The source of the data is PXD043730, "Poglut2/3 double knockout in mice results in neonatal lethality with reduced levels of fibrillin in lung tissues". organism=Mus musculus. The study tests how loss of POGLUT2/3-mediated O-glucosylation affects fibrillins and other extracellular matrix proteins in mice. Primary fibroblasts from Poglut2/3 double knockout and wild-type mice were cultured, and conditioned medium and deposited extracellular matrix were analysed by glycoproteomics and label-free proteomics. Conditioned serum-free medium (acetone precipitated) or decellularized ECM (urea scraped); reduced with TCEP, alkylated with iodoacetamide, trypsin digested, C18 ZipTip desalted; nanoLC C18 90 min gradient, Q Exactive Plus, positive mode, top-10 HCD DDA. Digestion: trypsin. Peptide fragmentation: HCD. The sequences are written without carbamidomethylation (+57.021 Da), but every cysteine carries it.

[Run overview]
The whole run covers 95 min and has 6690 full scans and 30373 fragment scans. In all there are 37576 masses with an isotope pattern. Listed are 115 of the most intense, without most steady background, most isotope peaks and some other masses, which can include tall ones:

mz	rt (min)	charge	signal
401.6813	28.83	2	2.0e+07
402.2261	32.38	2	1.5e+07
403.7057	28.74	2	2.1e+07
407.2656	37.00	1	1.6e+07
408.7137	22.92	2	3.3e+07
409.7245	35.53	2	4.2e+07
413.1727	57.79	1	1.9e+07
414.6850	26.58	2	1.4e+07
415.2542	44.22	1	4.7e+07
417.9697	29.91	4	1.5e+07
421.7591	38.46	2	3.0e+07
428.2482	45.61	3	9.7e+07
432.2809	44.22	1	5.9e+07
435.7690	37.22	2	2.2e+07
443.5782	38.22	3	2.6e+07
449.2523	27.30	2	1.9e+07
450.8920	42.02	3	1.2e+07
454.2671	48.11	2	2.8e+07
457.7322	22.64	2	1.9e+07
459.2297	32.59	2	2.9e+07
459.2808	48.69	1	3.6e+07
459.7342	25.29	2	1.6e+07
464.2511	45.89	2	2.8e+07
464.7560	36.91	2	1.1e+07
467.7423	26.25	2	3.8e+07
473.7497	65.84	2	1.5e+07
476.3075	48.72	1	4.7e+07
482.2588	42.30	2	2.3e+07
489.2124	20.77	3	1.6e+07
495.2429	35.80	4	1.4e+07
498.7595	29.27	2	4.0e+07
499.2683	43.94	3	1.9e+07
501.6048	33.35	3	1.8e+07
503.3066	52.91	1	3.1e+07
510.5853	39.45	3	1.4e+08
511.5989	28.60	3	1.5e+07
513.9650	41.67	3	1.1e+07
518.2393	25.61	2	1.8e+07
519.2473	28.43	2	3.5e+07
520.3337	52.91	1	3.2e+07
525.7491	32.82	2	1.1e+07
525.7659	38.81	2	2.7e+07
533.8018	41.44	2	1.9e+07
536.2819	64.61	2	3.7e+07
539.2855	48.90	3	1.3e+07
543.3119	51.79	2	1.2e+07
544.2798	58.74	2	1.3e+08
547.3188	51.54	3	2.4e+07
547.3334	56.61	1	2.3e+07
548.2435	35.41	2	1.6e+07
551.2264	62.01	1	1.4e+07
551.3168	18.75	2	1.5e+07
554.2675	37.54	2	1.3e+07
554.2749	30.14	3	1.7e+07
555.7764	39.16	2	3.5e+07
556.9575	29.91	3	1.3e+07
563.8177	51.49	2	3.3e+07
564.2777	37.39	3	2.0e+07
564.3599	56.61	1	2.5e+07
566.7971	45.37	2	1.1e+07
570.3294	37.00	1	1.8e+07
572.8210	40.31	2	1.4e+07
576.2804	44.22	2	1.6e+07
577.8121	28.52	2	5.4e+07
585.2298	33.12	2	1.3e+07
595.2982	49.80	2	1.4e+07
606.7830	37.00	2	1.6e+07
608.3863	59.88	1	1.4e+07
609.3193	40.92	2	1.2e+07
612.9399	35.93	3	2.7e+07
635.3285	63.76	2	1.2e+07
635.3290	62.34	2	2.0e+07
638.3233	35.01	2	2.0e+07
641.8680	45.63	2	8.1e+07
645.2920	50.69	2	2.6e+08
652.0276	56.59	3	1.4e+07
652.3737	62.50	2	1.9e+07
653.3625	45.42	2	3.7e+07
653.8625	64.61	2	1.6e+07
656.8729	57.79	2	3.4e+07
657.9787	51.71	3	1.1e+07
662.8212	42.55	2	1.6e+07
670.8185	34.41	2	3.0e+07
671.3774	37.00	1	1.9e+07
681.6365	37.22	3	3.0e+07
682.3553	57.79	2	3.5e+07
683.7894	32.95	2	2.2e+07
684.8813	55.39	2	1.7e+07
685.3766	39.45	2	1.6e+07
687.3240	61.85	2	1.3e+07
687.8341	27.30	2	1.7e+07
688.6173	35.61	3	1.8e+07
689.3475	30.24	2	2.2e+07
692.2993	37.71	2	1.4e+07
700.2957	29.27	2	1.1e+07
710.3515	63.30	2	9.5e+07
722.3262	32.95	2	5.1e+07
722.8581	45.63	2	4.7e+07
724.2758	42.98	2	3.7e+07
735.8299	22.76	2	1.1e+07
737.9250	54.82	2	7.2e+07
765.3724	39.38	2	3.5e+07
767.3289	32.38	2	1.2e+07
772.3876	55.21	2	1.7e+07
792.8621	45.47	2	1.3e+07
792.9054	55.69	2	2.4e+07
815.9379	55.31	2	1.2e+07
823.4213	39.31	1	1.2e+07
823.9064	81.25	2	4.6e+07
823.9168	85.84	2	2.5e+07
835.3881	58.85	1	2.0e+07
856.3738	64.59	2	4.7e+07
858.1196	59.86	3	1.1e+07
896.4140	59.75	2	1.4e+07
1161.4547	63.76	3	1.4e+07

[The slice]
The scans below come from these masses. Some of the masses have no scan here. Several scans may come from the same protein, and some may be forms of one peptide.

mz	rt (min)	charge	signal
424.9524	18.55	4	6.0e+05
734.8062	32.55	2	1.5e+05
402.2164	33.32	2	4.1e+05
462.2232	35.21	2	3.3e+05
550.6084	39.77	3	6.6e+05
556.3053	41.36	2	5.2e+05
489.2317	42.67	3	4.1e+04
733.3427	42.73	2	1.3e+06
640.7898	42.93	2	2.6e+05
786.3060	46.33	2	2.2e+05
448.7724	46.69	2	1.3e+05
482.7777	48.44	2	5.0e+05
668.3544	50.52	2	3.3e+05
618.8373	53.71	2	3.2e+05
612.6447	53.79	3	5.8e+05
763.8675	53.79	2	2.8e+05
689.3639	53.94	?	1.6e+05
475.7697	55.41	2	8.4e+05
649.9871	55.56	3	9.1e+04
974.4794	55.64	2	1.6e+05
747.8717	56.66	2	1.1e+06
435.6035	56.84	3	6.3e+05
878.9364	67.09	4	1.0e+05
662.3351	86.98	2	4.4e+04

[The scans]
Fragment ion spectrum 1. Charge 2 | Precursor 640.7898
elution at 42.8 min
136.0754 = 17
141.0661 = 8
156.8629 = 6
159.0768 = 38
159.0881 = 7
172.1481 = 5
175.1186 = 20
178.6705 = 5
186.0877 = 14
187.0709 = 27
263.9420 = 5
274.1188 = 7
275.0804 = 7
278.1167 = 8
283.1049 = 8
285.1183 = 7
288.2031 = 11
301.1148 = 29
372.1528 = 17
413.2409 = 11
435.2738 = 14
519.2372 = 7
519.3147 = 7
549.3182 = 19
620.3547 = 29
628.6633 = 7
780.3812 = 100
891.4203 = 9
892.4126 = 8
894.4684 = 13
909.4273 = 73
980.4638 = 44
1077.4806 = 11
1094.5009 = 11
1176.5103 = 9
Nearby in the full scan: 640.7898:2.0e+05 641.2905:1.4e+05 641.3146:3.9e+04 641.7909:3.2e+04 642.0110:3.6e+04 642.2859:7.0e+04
Assigned peaks: 159.0768 = a2, 175.1186 = y1, 186.0877 = int. AN, 187.0709 = b2, 283.1049 = b3-H2O, 288.2031 = y2, 301.1148 = b3, 372.1528 = b4, 435.2738 = y3, 549.3182 = y4, 620.3547 = y5, 780.3812 = y6, 891.4203 = y7-H2O, 892.4126 = y7-NH3, 909.4273 = y7, 980.4638 = y8, 1077.4806 = y9-NH3, 1094.5009 = y9
Candidate: DANAECANFIR (confidence 0.99)

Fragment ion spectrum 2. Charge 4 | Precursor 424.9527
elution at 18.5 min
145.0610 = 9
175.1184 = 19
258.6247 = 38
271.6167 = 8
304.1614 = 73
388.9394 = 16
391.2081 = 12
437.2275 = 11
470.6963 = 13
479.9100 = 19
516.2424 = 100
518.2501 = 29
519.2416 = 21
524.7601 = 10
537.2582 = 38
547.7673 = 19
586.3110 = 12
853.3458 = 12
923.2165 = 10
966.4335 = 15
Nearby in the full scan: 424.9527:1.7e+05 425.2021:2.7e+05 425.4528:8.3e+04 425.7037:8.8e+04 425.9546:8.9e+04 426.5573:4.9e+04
Assigned peaks: 145.0610 = b2, 175.1184 = y1, 258.6247 = y4++, 304.1614 = y2, 388.9394 = y12++++, 391.2081 = y9+++, 470.6963 = b8++, 479.9100 = y11+++, 516.2424 = y4, 518.2501 = y12+++, 537.2582 = y13+++, 586.3110 = y9++
Candidate: SGDEHREELKPDER (confidence 0.99)

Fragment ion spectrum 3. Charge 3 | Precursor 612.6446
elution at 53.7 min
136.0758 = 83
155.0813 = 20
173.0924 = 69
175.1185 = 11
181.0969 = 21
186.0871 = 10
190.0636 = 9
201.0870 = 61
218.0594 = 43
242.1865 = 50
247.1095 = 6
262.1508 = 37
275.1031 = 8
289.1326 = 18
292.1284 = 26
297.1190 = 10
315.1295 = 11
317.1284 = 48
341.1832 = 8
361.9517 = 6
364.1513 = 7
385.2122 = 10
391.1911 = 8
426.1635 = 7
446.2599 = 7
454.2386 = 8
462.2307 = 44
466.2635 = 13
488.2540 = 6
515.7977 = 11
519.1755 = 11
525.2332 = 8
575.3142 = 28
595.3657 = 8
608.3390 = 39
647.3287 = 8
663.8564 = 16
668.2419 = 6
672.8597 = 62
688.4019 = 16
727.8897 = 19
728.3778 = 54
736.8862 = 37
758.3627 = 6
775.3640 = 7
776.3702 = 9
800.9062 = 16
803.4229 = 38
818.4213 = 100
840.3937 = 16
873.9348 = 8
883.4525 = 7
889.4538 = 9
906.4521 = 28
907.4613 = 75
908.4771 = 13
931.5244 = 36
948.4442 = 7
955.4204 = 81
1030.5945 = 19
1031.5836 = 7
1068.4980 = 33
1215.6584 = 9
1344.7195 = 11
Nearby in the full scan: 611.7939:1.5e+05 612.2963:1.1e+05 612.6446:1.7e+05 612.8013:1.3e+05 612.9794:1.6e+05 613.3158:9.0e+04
Assigned peaks: 136.0758 = imm(Y), 173.0924 = a2, 175.1185 = y1, 186.0871 = int. GQ, 201.0870 = b2, 262.1508 = y2, 292.1284 = int. YQ, 297.1190 = int. QEG-H2O, 315.1295 = int. QEG, 364.1513 = b3, 391.1911 = y3, 462.2307 = y4, 466.2635 = y8++, 515.7977 = y9++, 575.3142 = y5, 608.3390 = y11++, 663.8564 = y12-H2O++, 672.8597 = y12++, 688.4019 = y6, 727.8897 = y13-H2O++, 728.3778 = y13-NH3++, 736.8862 = y13++, 803.4229 = y7, 818.4213 = y14++, 873.9348 = y15-H2O++, 931.5244 = y8, 1030.5945 = y9, 1215.6584 = y11, 1344.7195 = y12
Candidate: AEYQEGQVKDLLAESR (confidence 0.99)

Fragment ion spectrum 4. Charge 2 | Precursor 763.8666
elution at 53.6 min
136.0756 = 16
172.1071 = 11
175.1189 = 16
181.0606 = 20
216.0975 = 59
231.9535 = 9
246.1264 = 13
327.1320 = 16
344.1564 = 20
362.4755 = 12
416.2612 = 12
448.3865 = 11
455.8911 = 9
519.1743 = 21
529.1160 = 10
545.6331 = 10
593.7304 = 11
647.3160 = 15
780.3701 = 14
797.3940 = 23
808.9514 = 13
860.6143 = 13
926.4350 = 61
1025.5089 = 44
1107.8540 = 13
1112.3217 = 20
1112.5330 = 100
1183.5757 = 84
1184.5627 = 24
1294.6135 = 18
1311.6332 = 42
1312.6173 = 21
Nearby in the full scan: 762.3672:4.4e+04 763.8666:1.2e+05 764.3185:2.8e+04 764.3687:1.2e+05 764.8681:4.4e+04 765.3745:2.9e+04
Assigned peaks: 136.0756 = imm(Y), 175.1189 = y1, 216.0975 = b2, 327.1320 = b3-NH3, 344.1564 = b3, 416.2612 = y3, 647.3160 = y10-H2O++, 780.3701 = y5-NH3, 797.3940 = y5, 926.4350 = y6, 1025.5089 = y7, 1112.5330 = y8, 1183.5757 = y9, 1294.6135 = y10-NH3, 1311.6332 = y10
Candidate: SQQASVEW(+31.99)YIQR (confidence 0.90)

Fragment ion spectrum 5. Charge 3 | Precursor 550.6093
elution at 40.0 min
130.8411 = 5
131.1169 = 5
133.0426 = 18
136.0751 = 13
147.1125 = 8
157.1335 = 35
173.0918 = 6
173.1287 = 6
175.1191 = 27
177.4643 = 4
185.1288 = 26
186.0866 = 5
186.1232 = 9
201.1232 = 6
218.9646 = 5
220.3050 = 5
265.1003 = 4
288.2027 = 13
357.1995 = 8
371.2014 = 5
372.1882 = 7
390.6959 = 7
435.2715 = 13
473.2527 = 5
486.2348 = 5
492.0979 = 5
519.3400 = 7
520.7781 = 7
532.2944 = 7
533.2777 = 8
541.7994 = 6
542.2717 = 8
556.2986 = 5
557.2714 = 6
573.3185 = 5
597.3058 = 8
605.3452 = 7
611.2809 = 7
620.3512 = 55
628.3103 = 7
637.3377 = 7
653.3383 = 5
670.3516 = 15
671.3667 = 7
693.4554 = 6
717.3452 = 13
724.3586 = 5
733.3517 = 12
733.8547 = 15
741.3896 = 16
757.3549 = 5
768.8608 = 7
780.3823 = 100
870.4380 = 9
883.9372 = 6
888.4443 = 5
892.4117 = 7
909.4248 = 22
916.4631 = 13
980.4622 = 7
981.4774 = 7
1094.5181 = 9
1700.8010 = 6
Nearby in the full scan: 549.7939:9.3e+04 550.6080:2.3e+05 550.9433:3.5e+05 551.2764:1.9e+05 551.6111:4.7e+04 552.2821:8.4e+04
Against scan 1, this peptide measures about 369.24 Da heavier. Shared peaks include that scan's y1, y2, y3, y5, y6, y7 and y8. Shifted by that mass: scan 1's b3 to 670.3516 (b7 here), b4 to 741.3896 (b8 here).
Assigned peaks: 133.0426 = imm(C(cam)), 157.1335 = a2, 175.1191 = y1, 185.1288 = b2, 186.0866 = int. AN, 186.1232 = int. GK, 288.2027 = y2, 371.2014 = b8++, 372.1882 = int. AGKD, 390.6959 = y6++, 435.2715 = y3, 620.3512 = y5, 670.3516 = b7, 724.3586 = b8-NH3, 733.3517 = y13++, 733.8547 = y13++ 13C, 741.3896 = b8, 768.8608 = y14++, 780.3823 = y6, 870.4380 = b9, 909.4248 = y7, 980.4622 = y8
Candidate: LAGKDANAECANFIR (confidence 0.99)

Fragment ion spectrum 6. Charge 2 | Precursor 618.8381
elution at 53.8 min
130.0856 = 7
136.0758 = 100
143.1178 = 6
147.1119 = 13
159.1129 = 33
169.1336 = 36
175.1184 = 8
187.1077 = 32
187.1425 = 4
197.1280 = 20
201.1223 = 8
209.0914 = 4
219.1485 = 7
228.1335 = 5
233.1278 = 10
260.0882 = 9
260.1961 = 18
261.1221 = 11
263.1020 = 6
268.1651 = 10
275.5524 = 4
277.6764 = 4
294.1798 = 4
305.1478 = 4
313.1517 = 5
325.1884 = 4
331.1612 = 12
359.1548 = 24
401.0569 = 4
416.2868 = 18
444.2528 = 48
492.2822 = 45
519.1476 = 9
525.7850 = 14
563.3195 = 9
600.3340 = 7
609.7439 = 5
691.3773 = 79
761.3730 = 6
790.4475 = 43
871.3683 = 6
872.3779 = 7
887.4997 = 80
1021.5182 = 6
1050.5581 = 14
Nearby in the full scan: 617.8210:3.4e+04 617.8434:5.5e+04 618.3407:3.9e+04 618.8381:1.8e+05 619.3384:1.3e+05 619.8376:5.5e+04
Assigned peaks: 130.0856 = y1-NH3, 136.0758 = imm(Y), 147.1119 = y1, 159.1129 = a2, 169.1336 = int. PV-CO, 187.1077 = b2, 197.1280 = int. PV, 228.1335 = int. VAG, 233.1278 = int. YP-CO, 261.1221 = int. YP, 268.1651 = int. PVA, 294.1798 = y2, 325.1884 = int. PVAG, 444.2528 = y9++, 492.2822 = y4, 525.7850 = y10++, 563.3195 = y5, 691.3773 = y7, 790.4475 = y8, 887.4997 = y9, 1050.5581 = y10
Candidate: SVYPVAGAPTFK (confidence 0.99)

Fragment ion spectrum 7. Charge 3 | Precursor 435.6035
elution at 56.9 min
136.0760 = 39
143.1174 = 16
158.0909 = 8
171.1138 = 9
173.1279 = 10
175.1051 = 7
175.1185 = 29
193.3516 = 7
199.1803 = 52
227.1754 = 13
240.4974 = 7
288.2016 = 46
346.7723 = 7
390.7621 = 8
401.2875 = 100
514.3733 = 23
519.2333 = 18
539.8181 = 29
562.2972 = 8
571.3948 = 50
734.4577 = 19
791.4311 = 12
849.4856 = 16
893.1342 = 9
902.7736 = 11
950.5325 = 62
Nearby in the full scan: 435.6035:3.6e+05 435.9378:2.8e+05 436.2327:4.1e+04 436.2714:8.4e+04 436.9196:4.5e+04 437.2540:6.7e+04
Assigned peaks: 136.0760 = imm(Y), 143.1174 = int. GL-CO, 158.0909 = y1-NH3, 171.1138 = int. GL, 175.1185 = y1, 199.1803 = a2, 227.1754 = b2, 288.2016 = y2, 401.2875 = y3, 514.3733 = y4, 539.8181 = y9++, 571.3948 = y5, 734.4577 = y6, 791.4311 = b7, 849.4856 = y7, 950.5325 = y8
Candidate: IIKTDYGLLIR (confidence 0.99)

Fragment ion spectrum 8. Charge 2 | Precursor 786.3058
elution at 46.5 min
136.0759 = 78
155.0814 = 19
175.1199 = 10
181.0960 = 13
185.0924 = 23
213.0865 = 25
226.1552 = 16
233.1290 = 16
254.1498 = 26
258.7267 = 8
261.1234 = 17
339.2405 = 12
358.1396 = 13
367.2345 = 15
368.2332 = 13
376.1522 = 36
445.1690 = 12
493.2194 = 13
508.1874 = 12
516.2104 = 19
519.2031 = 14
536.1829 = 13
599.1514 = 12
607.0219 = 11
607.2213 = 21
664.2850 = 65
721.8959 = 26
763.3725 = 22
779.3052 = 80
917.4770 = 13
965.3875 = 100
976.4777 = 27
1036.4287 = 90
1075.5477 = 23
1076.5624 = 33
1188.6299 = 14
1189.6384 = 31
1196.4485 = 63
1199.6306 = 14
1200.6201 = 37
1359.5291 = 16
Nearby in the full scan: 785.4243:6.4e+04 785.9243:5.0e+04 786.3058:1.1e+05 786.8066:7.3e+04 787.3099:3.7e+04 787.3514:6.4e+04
Assigned peaks: 136.0759 = imm(Y), 175.1199 = y1, 185.0924 = a2, 213.0865 = b2, 233.1290 = int. PY-CO, 261.1234 = int. PY, 358.1396 = b3-H2O, 376.1522 = b3, 493.2194 = y4, 508.1874 = a4, 536.1829 = b4, 607.2213 = b5, 664.2850 = y6, 779.3052 = y7, 965.3875 = y8, 1036.4287 = y9, 1196.4485 = y10, 1359.5291 = y11
Candidate: DPYCAWDGNACSR (confidence 0.99)

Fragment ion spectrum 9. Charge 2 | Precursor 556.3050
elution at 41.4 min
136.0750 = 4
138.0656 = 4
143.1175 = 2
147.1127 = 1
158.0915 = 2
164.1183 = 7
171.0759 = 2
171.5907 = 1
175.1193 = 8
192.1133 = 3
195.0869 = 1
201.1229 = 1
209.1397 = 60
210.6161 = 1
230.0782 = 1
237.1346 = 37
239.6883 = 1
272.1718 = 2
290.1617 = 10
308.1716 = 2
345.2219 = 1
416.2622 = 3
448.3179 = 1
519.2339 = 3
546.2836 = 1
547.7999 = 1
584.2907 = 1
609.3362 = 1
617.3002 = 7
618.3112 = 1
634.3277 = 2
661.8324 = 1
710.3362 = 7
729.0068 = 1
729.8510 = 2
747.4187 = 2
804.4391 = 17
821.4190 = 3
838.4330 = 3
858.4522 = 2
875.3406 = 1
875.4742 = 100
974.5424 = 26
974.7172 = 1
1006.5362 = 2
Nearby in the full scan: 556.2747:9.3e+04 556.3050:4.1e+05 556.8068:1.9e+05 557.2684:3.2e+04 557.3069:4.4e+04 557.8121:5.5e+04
Assigned peaks: 136.0750 = imm(Y), 158.0915 = y1-NH3, 175.1193 = y1, 209.1397 = a2, 237.1346 = b2, 547.7999 = p-NH3++, 858.4522 = y7-NH3, 875.4742 = y7, 974.5424 = y8
Candidate: HVLYLHSSR (confidence 0.85); none of these (confidence 0.15)

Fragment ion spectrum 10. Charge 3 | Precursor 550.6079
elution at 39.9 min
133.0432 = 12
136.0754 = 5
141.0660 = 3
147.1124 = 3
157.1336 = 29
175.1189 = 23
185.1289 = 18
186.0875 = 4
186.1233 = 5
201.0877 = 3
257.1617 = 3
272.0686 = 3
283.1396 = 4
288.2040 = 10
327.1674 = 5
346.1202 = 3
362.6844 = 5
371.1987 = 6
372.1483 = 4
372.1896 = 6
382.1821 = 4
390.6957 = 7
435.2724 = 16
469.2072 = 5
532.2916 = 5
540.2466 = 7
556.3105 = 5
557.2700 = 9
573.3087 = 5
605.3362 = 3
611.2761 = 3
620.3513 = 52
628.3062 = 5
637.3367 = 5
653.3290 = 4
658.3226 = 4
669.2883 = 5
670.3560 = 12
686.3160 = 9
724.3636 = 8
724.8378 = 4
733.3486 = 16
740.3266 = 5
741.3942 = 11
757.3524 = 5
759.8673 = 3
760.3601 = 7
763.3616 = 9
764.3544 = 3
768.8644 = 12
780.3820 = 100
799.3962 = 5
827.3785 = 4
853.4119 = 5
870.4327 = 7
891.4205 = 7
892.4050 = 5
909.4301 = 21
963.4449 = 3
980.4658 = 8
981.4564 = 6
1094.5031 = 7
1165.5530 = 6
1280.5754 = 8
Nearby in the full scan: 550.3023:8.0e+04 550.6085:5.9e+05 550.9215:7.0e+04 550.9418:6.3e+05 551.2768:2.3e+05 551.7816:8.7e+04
The same precursor as scan 5 and at about the same time. Recurring here: that scan's y3, y5, y6, y6++, y7, y8, y13++ and y14++.
Assigned peaks: 133.0432 = imm(C(cam)), 157.1336 = a2, 175.1189 = y1, 185.1289 = b2, 186.0875 = int. AN, 186.1233 = int. GK, 201.0877 = int. AE, 257.1617 = int. AGK, 288.2040 = y2, 327.1674 = b7-NH3++, 346.1202 = int. CAN, 362.6844 = b8-NH3++, 371.1987 = b8++, 372.1896 = int. AGKD, 382.1821 = y6-NH3++, 390.6957 = y6++, 435.2724 = y3, 532.2916 = y4-NH3, 556.3105 = b6, 620.3513 = y5, 653.3290 = b7-NH3, 670.3560 = b7, 724.3636 = b8-NH3, 724.8378 = y13-NH3++, 733.3486 = y13++, 741.3942 = b8, 759.8673 = y14-H2O++, 760.3601 = y14-NH3++, 763.3616 = y6-NH3, 768.8644 = y14++, 780.3820 = y6, 853.4119 = b9-NH3, 870.4327 = b9, 891.4205 = y7-H2O, 892.4050 = y7-NH3, 909.4301 = y7, 963.4449 = y8-NH3, 980.4658 = y8, 1094.5031 = y9, 1165.5530 = y10, 1280.5754 = y11
Candidate: LAGKDANAECANFIR (confidence 0.99)

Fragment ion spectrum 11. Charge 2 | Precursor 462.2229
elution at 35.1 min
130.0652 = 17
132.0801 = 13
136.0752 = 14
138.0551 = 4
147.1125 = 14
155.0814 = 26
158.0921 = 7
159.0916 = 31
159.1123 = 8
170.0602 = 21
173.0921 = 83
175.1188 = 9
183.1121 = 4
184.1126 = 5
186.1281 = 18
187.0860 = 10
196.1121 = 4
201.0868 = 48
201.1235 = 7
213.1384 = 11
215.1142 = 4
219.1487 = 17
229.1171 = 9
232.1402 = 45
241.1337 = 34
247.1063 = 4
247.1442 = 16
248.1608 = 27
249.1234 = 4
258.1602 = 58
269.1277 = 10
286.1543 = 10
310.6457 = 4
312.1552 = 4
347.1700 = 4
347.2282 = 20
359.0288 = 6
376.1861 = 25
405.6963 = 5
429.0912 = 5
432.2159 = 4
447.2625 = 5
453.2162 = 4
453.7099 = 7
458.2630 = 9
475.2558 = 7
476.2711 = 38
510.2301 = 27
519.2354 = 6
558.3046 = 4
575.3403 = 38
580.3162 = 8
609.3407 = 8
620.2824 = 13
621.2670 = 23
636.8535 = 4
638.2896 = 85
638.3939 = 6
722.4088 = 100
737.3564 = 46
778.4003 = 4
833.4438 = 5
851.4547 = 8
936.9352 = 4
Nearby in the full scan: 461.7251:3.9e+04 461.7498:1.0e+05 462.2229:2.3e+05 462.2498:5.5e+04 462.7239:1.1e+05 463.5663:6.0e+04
Assigned peaks: 136.0752 = imm(Y), 158.0921 = y1-NH3, 159.0916 = imm(W), 175.1188 = y1, 215.1142 = y2-NH3, 232.1402 = y2, 247.1063 = y4-NH3++, 258.1602 = a2, 286.1543 = b2, 310.6457 = y5-H2O++, 347.1700 = y3, 453.2162 = p-H2O++, 453.7099 = p-NH3++, 510.2301 = y4, 620.2824 = y5-H2O, 621.2670 = y5-NH3, 638.2896 = y5, 737.3564 = y6
Candidate: WVQYDGR (confidence 0.99)

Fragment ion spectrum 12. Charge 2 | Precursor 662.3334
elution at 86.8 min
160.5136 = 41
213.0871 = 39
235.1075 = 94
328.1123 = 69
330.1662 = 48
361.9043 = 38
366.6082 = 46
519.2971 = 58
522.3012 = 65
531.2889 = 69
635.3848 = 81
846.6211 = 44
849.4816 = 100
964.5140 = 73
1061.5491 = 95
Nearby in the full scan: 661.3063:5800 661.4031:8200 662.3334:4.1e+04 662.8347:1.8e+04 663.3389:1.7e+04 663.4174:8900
Assigned peaks: 213.0871 = int. PD, 235.1075 = a2, 328.1123 = int. PDD, 522.3012 = y4, 531.2889 = y9++, 635.3848 = y5, 849.4816 = y7, 964.5140 = y8, 1061.5491 = y9
Candidate: DFPDDVISFIR (confidence 0.95)

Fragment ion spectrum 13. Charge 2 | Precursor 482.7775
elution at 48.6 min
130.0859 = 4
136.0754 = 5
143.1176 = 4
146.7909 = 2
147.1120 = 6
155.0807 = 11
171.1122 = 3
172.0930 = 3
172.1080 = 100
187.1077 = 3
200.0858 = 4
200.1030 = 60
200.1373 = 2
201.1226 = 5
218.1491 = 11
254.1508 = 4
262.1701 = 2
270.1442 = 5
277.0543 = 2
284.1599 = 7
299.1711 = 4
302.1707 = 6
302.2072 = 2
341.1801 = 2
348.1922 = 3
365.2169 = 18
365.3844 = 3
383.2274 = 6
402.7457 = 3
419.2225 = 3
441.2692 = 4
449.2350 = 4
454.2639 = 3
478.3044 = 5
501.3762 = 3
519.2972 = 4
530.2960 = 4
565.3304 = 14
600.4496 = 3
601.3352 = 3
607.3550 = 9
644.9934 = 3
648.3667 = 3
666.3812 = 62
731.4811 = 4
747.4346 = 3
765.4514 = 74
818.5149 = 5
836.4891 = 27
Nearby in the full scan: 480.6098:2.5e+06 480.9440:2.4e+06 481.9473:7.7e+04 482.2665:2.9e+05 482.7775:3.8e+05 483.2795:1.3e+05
Assigned peaks: 130.0859 = y1-NH3, 136.0754 = imm(Y), 143.1176 = int. AV-CO, 147.1120 = y1, 171.1122 = int. AV, 172.1080 = a3, 200.1030 = b3, 299.1711 = b4, 383.2274 = y6++, 648.3667 = y5-H2O, 666.3812 = y5, 747.4346 = y6-H2O, 765.4514 = y6, 836.4891 = y7
Candidate: AGAVKDYIK (confidence 0.90)

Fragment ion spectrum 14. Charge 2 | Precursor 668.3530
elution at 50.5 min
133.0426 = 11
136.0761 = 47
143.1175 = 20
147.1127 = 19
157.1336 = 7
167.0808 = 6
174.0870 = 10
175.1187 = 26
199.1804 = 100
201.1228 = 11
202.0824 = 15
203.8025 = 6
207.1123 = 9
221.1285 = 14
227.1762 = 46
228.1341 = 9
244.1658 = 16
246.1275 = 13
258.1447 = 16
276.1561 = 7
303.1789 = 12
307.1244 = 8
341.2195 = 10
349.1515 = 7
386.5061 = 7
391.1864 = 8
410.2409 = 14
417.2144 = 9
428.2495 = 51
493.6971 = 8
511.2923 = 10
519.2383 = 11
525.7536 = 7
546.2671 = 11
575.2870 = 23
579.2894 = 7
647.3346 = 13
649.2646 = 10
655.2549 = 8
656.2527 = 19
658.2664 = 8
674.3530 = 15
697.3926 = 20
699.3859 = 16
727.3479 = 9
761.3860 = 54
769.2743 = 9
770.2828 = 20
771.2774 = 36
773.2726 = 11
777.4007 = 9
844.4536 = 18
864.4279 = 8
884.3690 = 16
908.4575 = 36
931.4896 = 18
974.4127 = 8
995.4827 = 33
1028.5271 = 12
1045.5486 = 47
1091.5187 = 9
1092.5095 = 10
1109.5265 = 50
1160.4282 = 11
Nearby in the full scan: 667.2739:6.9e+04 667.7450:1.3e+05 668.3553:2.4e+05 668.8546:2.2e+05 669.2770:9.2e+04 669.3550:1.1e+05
Assigned peaks: 147.1127 = y1, 174.0870 = int. NS-CO, 199.1804 = a2, 202.0824 = int. NS, 227.1762 = b2, 228.1341 = int. LN, 244.1658 = y2, 341.2195 = b3, 349.1515 = int. NSF, 410.2409 = b4-H2O, 428.2495 = b4, 546.2671 = y10-H2O++, 575.2870 = y5, 674.3530 = y6, 697.3926 = y7-CH4SO, 761.3860 = y7, 844.4536 = y8-CH4SO, 908.4575 = b8, 931.4896 = y9-CH4SO, 995.4827 = y9, 1091.5187 = y10-H2O, 1092.5095 = y10-NH3, 1109.5265 = y10
Candidate: ILNSFSVM(+15.99)PSPK (confidence 0.99)

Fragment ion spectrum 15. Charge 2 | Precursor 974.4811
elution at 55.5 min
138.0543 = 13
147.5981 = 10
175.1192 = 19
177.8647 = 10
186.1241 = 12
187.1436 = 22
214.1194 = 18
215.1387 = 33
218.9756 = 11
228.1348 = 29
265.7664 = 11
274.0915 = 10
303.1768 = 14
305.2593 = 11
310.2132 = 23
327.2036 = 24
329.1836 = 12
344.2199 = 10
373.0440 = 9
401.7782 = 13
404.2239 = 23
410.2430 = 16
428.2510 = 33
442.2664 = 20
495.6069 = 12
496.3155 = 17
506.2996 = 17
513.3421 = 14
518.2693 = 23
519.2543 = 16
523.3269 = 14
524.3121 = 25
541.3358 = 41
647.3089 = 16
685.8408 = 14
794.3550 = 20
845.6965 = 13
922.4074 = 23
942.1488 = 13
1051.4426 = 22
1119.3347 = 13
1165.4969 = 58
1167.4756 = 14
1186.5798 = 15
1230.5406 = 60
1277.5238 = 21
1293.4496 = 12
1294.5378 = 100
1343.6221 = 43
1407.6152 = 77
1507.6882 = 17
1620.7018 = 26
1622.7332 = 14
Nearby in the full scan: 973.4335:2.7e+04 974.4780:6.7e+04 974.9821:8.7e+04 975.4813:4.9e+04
Assigned peaks: 175.1192 = y1, 186.1241 = int. NV-CO, 187.1436 = a2, 214.1194 = int. NV, 215.1387 = b2, 228.1348 = int. LN, 303.1768 = y2, 310.2132 = b3-H2O, 327.2036 = int. LNV, 329.1836 = int. TLN, 404.2239 = y3, 428.2510 = int. TLNV, 442.2664 = b4, 513.3421 = a5, 518.2693 = y4, 523.3269 = b5-H2O, 524.3121 = b5-NH3, 541.3358 = b5, 647.3089 = y5, 794.3550 = y6, 922.4074 = y7, 1051.4426 = y8, 1165.4969 = y9, 1230.5406 = y10-CH4SO, 1277.5238 = y10-NH3, 1294.5378 = y10, 1343.6221 = y11-CH4SO, 1407.6152 = y11, 1620.7018 = y13
Candidate: LTLNVIENEQM(+15.99)ENTQR (confidence 0.99)

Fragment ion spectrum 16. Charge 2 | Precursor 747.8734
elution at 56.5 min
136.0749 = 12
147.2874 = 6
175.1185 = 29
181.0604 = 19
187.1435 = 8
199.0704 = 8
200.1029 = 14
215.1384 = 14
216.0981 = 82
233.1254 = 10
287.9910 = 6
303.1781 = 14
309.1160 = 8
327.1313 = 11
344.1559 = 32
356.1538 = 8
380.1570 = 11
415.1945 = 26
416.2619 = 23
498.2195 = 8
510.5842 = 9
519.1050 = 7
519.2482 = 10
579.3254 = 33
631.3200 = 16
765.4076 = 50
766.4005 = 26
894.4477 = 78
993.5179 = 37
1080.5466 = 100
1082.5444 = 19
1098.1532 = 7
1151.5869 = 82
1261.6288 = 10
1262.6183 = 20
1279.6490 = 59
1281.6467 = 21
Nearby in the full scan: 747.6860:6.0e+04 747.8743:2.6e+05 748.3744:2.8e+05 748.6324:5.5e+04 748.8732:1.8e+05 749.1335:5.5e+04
Relative to scan 4, this peptide measures about 31.99 Da lighter. The peaks in common include that scan's b2, b3, y1 and y3. Moved by the same mass: scan 4's y5 to 765.4076, y6 to 894.4477, y7 to 993.5179, y8 to 1080.5466, y9 to 1151.5869.
Assigned peaks: 136.0749 = imm(Y), 175.1185 = y1, 199.0704 = b2-NH3, 200.1029 = int. QA, 216.0981 = b2, 303.1781 = y2, 327.1313 = b3-NH3, 344.1559 = b3, 415.1945 = b4, 416.2619 = y3, 579.3254 = y4, 631.3200 = y10-H2O++, 765.4076 = y5, 894.4477 = y6, 993.5179 = y7, 1080.5466 = y8, 1151.5869 = y9, 1261.6288 = y10-H2O, 1262.6183 = y10-NH3, 1279.6490 = y10
Candidate: SQQASVEWYIQR (confidence 0.99)

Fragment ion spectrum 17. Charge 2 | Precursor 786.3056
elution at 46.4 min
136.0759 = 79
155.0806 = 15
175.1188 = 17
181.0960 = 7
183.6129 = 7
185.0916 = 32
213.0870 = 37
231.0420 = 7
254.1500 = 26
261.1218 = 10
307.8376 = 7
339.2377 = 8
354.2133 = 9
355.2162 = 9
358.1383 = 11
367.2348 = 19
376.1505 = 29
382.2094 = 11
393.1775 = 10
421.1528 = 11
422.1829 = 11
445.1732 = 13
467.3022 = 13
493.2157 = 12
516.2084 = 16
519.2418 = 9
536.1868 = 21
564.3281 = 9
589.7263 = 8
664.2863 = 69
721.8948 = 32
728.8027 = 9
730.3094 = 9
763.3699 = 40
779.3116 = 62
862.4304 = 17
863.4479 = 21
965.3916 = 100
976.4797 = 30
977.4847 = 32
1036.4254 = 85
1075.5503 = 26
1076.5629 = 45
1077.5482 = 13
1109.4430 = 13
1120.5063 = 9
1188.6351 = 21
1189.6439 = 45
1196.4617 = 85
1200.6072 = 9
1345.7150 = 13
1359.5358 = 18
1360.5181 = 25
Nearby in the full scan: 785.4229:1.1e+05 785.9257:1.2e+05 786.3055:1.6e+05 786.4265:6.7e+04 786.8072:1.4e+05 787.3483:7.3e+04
The same precursor as scan 8 and at about the same time. The peaks in common include scan 8's y1, y4, y6, y7, y8, y9, y10 and y11.
Assigned peaks: 136.0759 = imm(Y), 175.1188 = y1, 185.0916 = a2, 213.0870 = b2, 261.1218 = int. PY, 358.1383 = b3-H2O, 376.1505 = b3, 421.1528 = int. PYC, 422.1829 = y3, 493.2157 = y4, 536.1868 = b4, 589.7263 = y10-H2O++, 664.2863 = y6, 728.8027 = y12++, 779.3116 = y7, 965.3916 = y8, 1036.4254 = y9, 1196.4617 = y10, 1359.5358 = y11
Candidate: DPYCAWDGNACSR (confidence 0.99)

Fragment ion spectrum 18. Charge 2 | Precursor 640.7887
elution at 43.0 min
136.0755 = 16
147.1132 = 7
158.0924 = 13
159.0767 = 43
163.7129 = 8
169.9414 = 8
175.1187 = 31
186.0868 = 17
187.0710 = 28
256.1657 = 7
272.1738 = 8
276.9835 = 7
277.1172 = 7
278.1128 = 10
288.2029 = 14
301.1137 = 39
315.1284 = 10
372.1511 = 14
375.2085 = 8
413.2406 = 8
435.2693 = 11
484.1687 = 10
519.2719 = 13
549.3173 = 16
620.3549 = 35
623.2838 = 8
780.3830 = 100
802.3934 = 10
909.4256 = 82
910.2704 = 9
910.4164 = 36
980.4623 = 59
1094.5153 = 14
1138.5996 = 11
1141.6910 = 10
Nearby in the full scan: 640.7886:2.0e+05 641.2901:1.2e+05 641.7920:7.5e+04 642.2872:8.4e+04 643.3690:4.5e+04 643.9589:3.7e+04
Same precursor as scan 1 and at about the same time. The peaks in common include scan 1's y2, y3, y4, y5, y6, y7, y8 and y9.
Assigned peaks: 158.0924 = y1-NH3, 159.0767 = a2, 175.1187 = y1, 186.0868 = int. AN, 187.0710 = b2, 288.2029 = y2, 301.1137 = b3, 315.1284 = int. NAE, 372.1511 = b4, 435.2693 = y3, 484.1687 = b5-NH3, 549.3173 = y4, 620.3549 = y5, 780.3830 = y6, 909.4256 = y7, 980.4623 = y8, 1094.5153 = y9
Candidate: DANAECANFIR (confidence 0.99)

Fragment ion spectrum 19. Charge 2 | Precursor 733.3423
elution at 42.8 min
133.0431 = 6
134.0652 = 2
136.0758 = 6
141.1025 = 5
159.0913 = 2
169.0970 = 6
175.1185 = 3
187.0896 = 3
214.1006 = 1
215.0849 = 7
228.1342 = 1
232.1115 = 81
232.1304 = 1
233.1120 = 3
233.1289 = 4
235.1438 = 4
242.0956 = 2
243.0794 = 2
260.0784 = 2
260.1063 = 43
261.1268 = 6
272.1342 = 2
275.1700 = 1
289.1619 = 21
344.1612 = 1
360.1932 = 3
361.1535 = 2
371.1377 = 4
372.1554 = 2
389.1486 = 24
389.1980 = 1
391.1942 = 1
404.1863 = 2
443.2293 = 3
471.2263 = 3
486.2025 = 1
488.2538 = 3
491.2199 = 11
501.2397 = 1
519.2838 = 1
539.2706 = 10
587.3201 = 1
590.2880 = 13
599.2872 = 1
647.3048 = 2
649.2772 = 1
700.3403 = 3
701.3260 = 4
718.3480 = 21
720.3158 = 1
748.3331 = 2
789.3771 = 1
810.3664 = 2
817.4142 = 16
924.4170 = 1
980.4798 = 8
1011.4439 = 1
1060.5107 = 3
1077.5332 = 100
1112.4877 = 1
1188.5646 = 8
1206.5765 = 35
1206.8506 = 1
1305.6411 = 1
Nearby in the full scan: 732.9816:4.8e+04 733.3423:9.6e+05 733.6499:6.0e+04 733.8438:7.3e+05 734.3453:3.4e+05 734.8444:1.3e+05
Assigned peaks: 133.0431 = a1, 136.0758 = imm(Y), 175.1185 = y1, 228.1342 = int. VQ, 232.1115 = a2, 233.1120 = a2 13C, 242.0956 = b2-H2O, 260.1063 = b2, 272.1342 = y2-NH3, 289.1619 = y2, 360.1932 = int. PYV, 361.1535 = a3, 371.1377 = b3-H2O, 389.1486 = b3, 404.1863 = y3, 486.2025 = b4, 488.2538 = int. PYVQ, 491.2199 = y4, 539.2706 = y9++, 587.3201 = int. PYVQV, 590.2880 = y5, 700.3403 = y6-H2O, 701.3260 = y6-NH3, 718.3480 = y6, 748.3331 = b6, 817.4142 = y7, 980.4798 = y8, 1060.5107 = y9-NH3, 1077.5332 = y9, 1188.5646 = y10-H2O, 1206.5765 = y10, 1305.6411 = y11
Candidate: CVEPYVQVSDNR (confidence 0.99)

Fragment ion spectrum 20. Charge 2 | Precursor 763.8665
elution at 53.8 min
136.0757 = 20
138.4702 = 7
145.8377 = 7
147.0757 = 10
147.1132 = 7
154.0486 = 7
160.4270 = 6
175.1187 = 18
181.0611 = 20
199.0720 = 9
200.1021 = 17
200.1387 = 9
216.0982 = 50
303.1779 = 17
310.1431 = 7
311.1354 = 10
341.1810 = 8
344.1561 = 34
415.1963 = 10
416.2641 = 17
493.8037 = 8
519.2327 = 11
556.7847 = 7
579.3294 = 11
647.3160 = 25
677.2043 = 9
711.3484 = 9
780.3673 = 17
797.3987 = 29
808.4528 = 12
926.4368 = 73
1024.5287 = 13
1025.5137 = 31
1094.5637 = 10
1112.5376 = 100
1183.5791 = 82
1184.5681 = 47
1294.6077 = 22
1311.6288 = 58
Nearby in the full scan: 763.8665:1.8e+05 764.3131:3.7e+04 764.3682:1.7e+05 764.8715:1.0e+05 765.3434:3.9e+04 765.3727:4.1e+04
Same precursor as scan 4 and at about the same time. Recurring here: that scan's y1, y3, y5, y6, y7, y8, y9 and y10.
Assigned peaks: 136.0757 = imm(Y), 175.1187 = y1, 199.0720 = b2-NH3, 200.1021 = int. QA, 216.0982 = b2, 303.1779 = y2, 344.1561 = b3, 415.1963 = b4, 416.2641 = y3, 579.3294 = y4, 647.3160 = y10-H2O++, 711.3484 = y11-H2O++, 780.3673 = y5-NH3, 797.3987 = y5, 926.4368 = y6, 1025.5137 = y7, 1112.5376 = y8, 1183.5791 = y9, 1294.6077 = y10-NH3, 1311.6288 = y10
Candidate: SQQASVEW(+31.99)YIQR (confidence 0.90)

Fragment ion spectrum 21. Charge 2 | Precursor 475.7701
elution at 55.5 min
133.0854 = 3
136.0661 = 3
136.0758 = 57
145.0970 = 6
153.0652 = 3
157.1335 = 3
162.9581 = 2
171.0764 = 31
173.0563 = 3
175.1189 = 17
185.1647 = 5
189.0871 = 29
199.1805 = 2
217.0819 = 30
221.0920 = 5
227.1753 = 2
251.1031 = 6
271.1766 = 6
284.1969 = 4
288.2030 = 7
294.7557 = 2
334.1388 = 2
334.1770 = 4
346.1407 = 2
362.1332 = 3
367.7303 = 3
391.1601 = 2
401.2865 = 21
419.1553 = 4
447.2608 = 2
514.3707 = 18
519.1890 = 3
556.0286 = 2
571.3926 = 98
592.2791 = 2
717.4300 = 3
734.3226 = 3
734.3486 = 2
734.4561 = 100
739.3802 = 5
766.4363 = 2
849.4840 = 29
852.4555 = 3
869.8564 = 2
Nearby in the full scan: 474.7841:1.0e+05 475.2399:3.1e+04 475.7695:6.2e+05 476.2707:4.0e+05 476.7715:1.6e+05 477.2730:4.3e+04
Relative to scan 7, the neutral mass is about 354.26 Da lighter. The peaks in common include that scan's y1, y2, y3, y4, y5, y6 and y7.
Assigned peaks: 136.0758 = imm(Y), 175.1189 = y1, 189.0871 = a2, 199.1805 = int. LL-CO, 217.0819 = b2, 221.0920 = int. YG, 227.1753 = int. LL, 271.1766 = y2-NH3, 284.1969 = int. GLL, 288.2030 = y2, 334.1770 = int. YGL, 362.1332 = b3-H2O, 367.7303 = y6++, 401.2865 = y3, 419.1553 = b4-H2O, 447.2608 = int. YGLL, 514.3707 = y4, 571.3926 = y5, 717.4300 = y6-NH3, 734.4561 = y6, 849.4840 = y7
Candidate: TDYGLLIR (confidence 0.99)

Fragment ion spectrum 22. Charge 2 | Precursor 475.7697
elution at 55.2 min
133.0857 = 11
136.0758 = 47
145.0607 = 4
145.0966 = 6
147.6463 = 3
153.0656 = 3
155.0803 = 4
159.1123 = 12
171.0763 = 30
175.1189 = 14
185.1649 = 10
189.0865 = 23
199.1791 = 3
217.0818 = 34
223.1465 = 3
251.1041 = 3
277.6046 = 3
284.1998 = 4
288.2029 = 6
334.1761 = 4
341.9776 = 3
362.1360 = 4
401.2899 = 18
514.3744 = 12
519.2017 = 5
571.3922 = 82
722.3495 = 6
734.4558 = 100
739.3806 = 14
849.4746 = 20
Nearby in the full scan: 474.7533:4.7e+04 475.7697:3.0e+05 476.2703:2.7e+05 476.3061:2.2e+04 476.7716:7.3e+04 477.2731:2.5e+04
The same precursor as scan 21 and at about the same time. Shared peaks include that scan's b2, y1, y2, y3, y4, y5, y6 and y7.
Assigned peaks: 136.0758 = imm(Y), 175.1189 = y1, 189.0865 = a2, 217.0818 = b2, 288.2029 = y2, 334.1761 = int. YGL, 362.1360 = b3-H2O, 401.2899 = y3, 514.3744 = y4, 571.3922 = y5, 734.4558 = y6, 849.4746 = y7
Candidate: TDYGLLIR (confidence 0.99)

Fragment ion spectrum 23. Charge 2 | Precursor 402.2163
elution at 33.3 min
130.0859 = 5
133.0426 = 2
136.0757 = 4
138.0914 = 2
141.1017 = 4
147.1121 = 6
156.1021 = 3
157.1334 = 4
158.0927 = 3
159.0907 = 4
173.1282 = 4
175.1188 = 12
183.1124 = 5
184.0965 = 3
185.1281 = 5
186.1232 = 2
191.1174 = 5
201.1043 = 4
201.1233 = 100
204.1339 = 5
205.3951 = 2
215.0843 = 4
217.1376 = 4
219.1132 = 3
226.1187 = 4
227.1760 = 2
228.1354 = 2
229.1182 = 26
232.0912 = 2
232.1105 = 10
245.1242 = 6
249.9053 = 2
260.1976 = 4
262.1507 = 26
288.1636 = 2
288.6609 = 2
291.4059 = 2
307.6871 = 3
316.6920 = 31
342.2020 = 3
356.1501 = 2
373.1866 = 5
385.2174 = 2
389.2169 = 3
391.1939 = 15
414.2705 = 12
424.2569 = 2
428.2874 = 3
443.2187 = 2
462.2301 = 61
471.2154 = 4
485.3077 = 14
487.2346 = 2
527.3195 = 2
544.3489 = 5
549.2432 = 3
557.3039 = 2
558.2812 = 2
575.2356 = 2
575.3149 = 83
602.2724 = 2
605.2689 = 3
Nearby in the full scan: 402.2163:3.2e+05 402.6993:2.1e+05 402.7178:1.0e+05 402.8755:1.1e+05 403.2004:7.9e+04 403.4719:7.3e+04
Compared with scan 3, this peptide measures about 1032.49 Da lighter. Recurring here: scan 3's y1, y2, y3, y4 and y5.
Assigned peaks: 157.1334 = int. LA-CO, 158.0927 = y1-NH3, 175.1188 = y1, 185.1281 = int. LA, 201.1233 = a2, 227.1760 = int. LL, 229.1182 = b2, 245.1242 = y2-NH3, 262.1507 = y2, 288.1636 = y5++, 342.2020 = b3, 373.1866 = y3-H2O, 391.1939 = y3, 462.2301 = y4, 557.3039 = y5-H2O, 575.3149 = y5
Candidate: DLLAESR (confidence 0.98)

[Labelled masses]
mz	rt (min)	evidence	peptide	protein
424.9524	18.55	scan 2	SGDEHREELKPDER	Sema3d
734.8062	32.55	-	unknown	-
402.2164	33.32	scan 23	DLLAESR	Sema3d
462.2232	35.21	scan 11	WVQYDGR	Sema3d
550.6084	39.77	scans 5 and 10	LAGKDANAECANFIR	Sema3d
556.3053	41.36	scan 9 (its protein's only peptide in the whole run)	HVLYLHSSR	Vmn1r218 (rests on one peptide)
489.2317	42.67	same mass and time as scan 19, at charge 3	CVEPYVQVSDNR	Efemp2
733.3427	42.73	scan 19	CVEPYVQVSDNR	Efemp2
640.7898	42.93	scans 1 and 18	DANAECANFIR	Sema3d
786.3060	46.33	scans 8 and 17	DPYCAWDGNACSR	Sema3d
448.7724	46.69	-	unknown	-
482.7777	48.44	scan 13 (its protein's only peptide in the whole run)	AGAVKDYIK	Zranb3 (rests on one peptide)
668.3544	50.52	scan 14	ILNSFSVM(+15.99)PSPK	Tubb1
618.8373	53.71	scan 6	SVYPVAGAPTFK	Sema3d
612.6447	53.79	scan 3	AEYQEGQVKDLLAESR	Sema3d
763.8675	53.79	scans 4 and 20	SQQASVEW(+31.99)YIQR	Sema3d
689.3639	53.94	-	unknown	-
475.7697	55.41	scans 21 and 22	TDYGLLIR	Sema3d
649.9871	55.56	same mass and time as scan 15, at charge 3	LTLNVIENEQM(+15.99)ENTQR	Sema3d
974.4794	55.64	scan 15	LTLNVIENEQM(+15.99)ENTQR	Sema3d
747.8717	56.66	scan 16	SQQASVEWYIQR	Sema3d
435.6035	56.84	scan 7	IIKTDYGLLIR	Sema3d
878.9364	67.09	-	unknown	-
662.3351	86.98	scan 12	DFPDDVISFIR	Sema3d

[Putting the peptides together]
- Scans 1, 2, 3, 4, 5, 6, 7, 8, 10, 11, 12, 15, 16, 17, 18, 20, 21, 22 and 23: 13 peptides of Semaphorin-3D (Sema3d, Q8BH34). These scans cover residues 119-133, 383-389, 412-422, 430-441, 549-561, 617-653 and 679-710 of its 777 residues.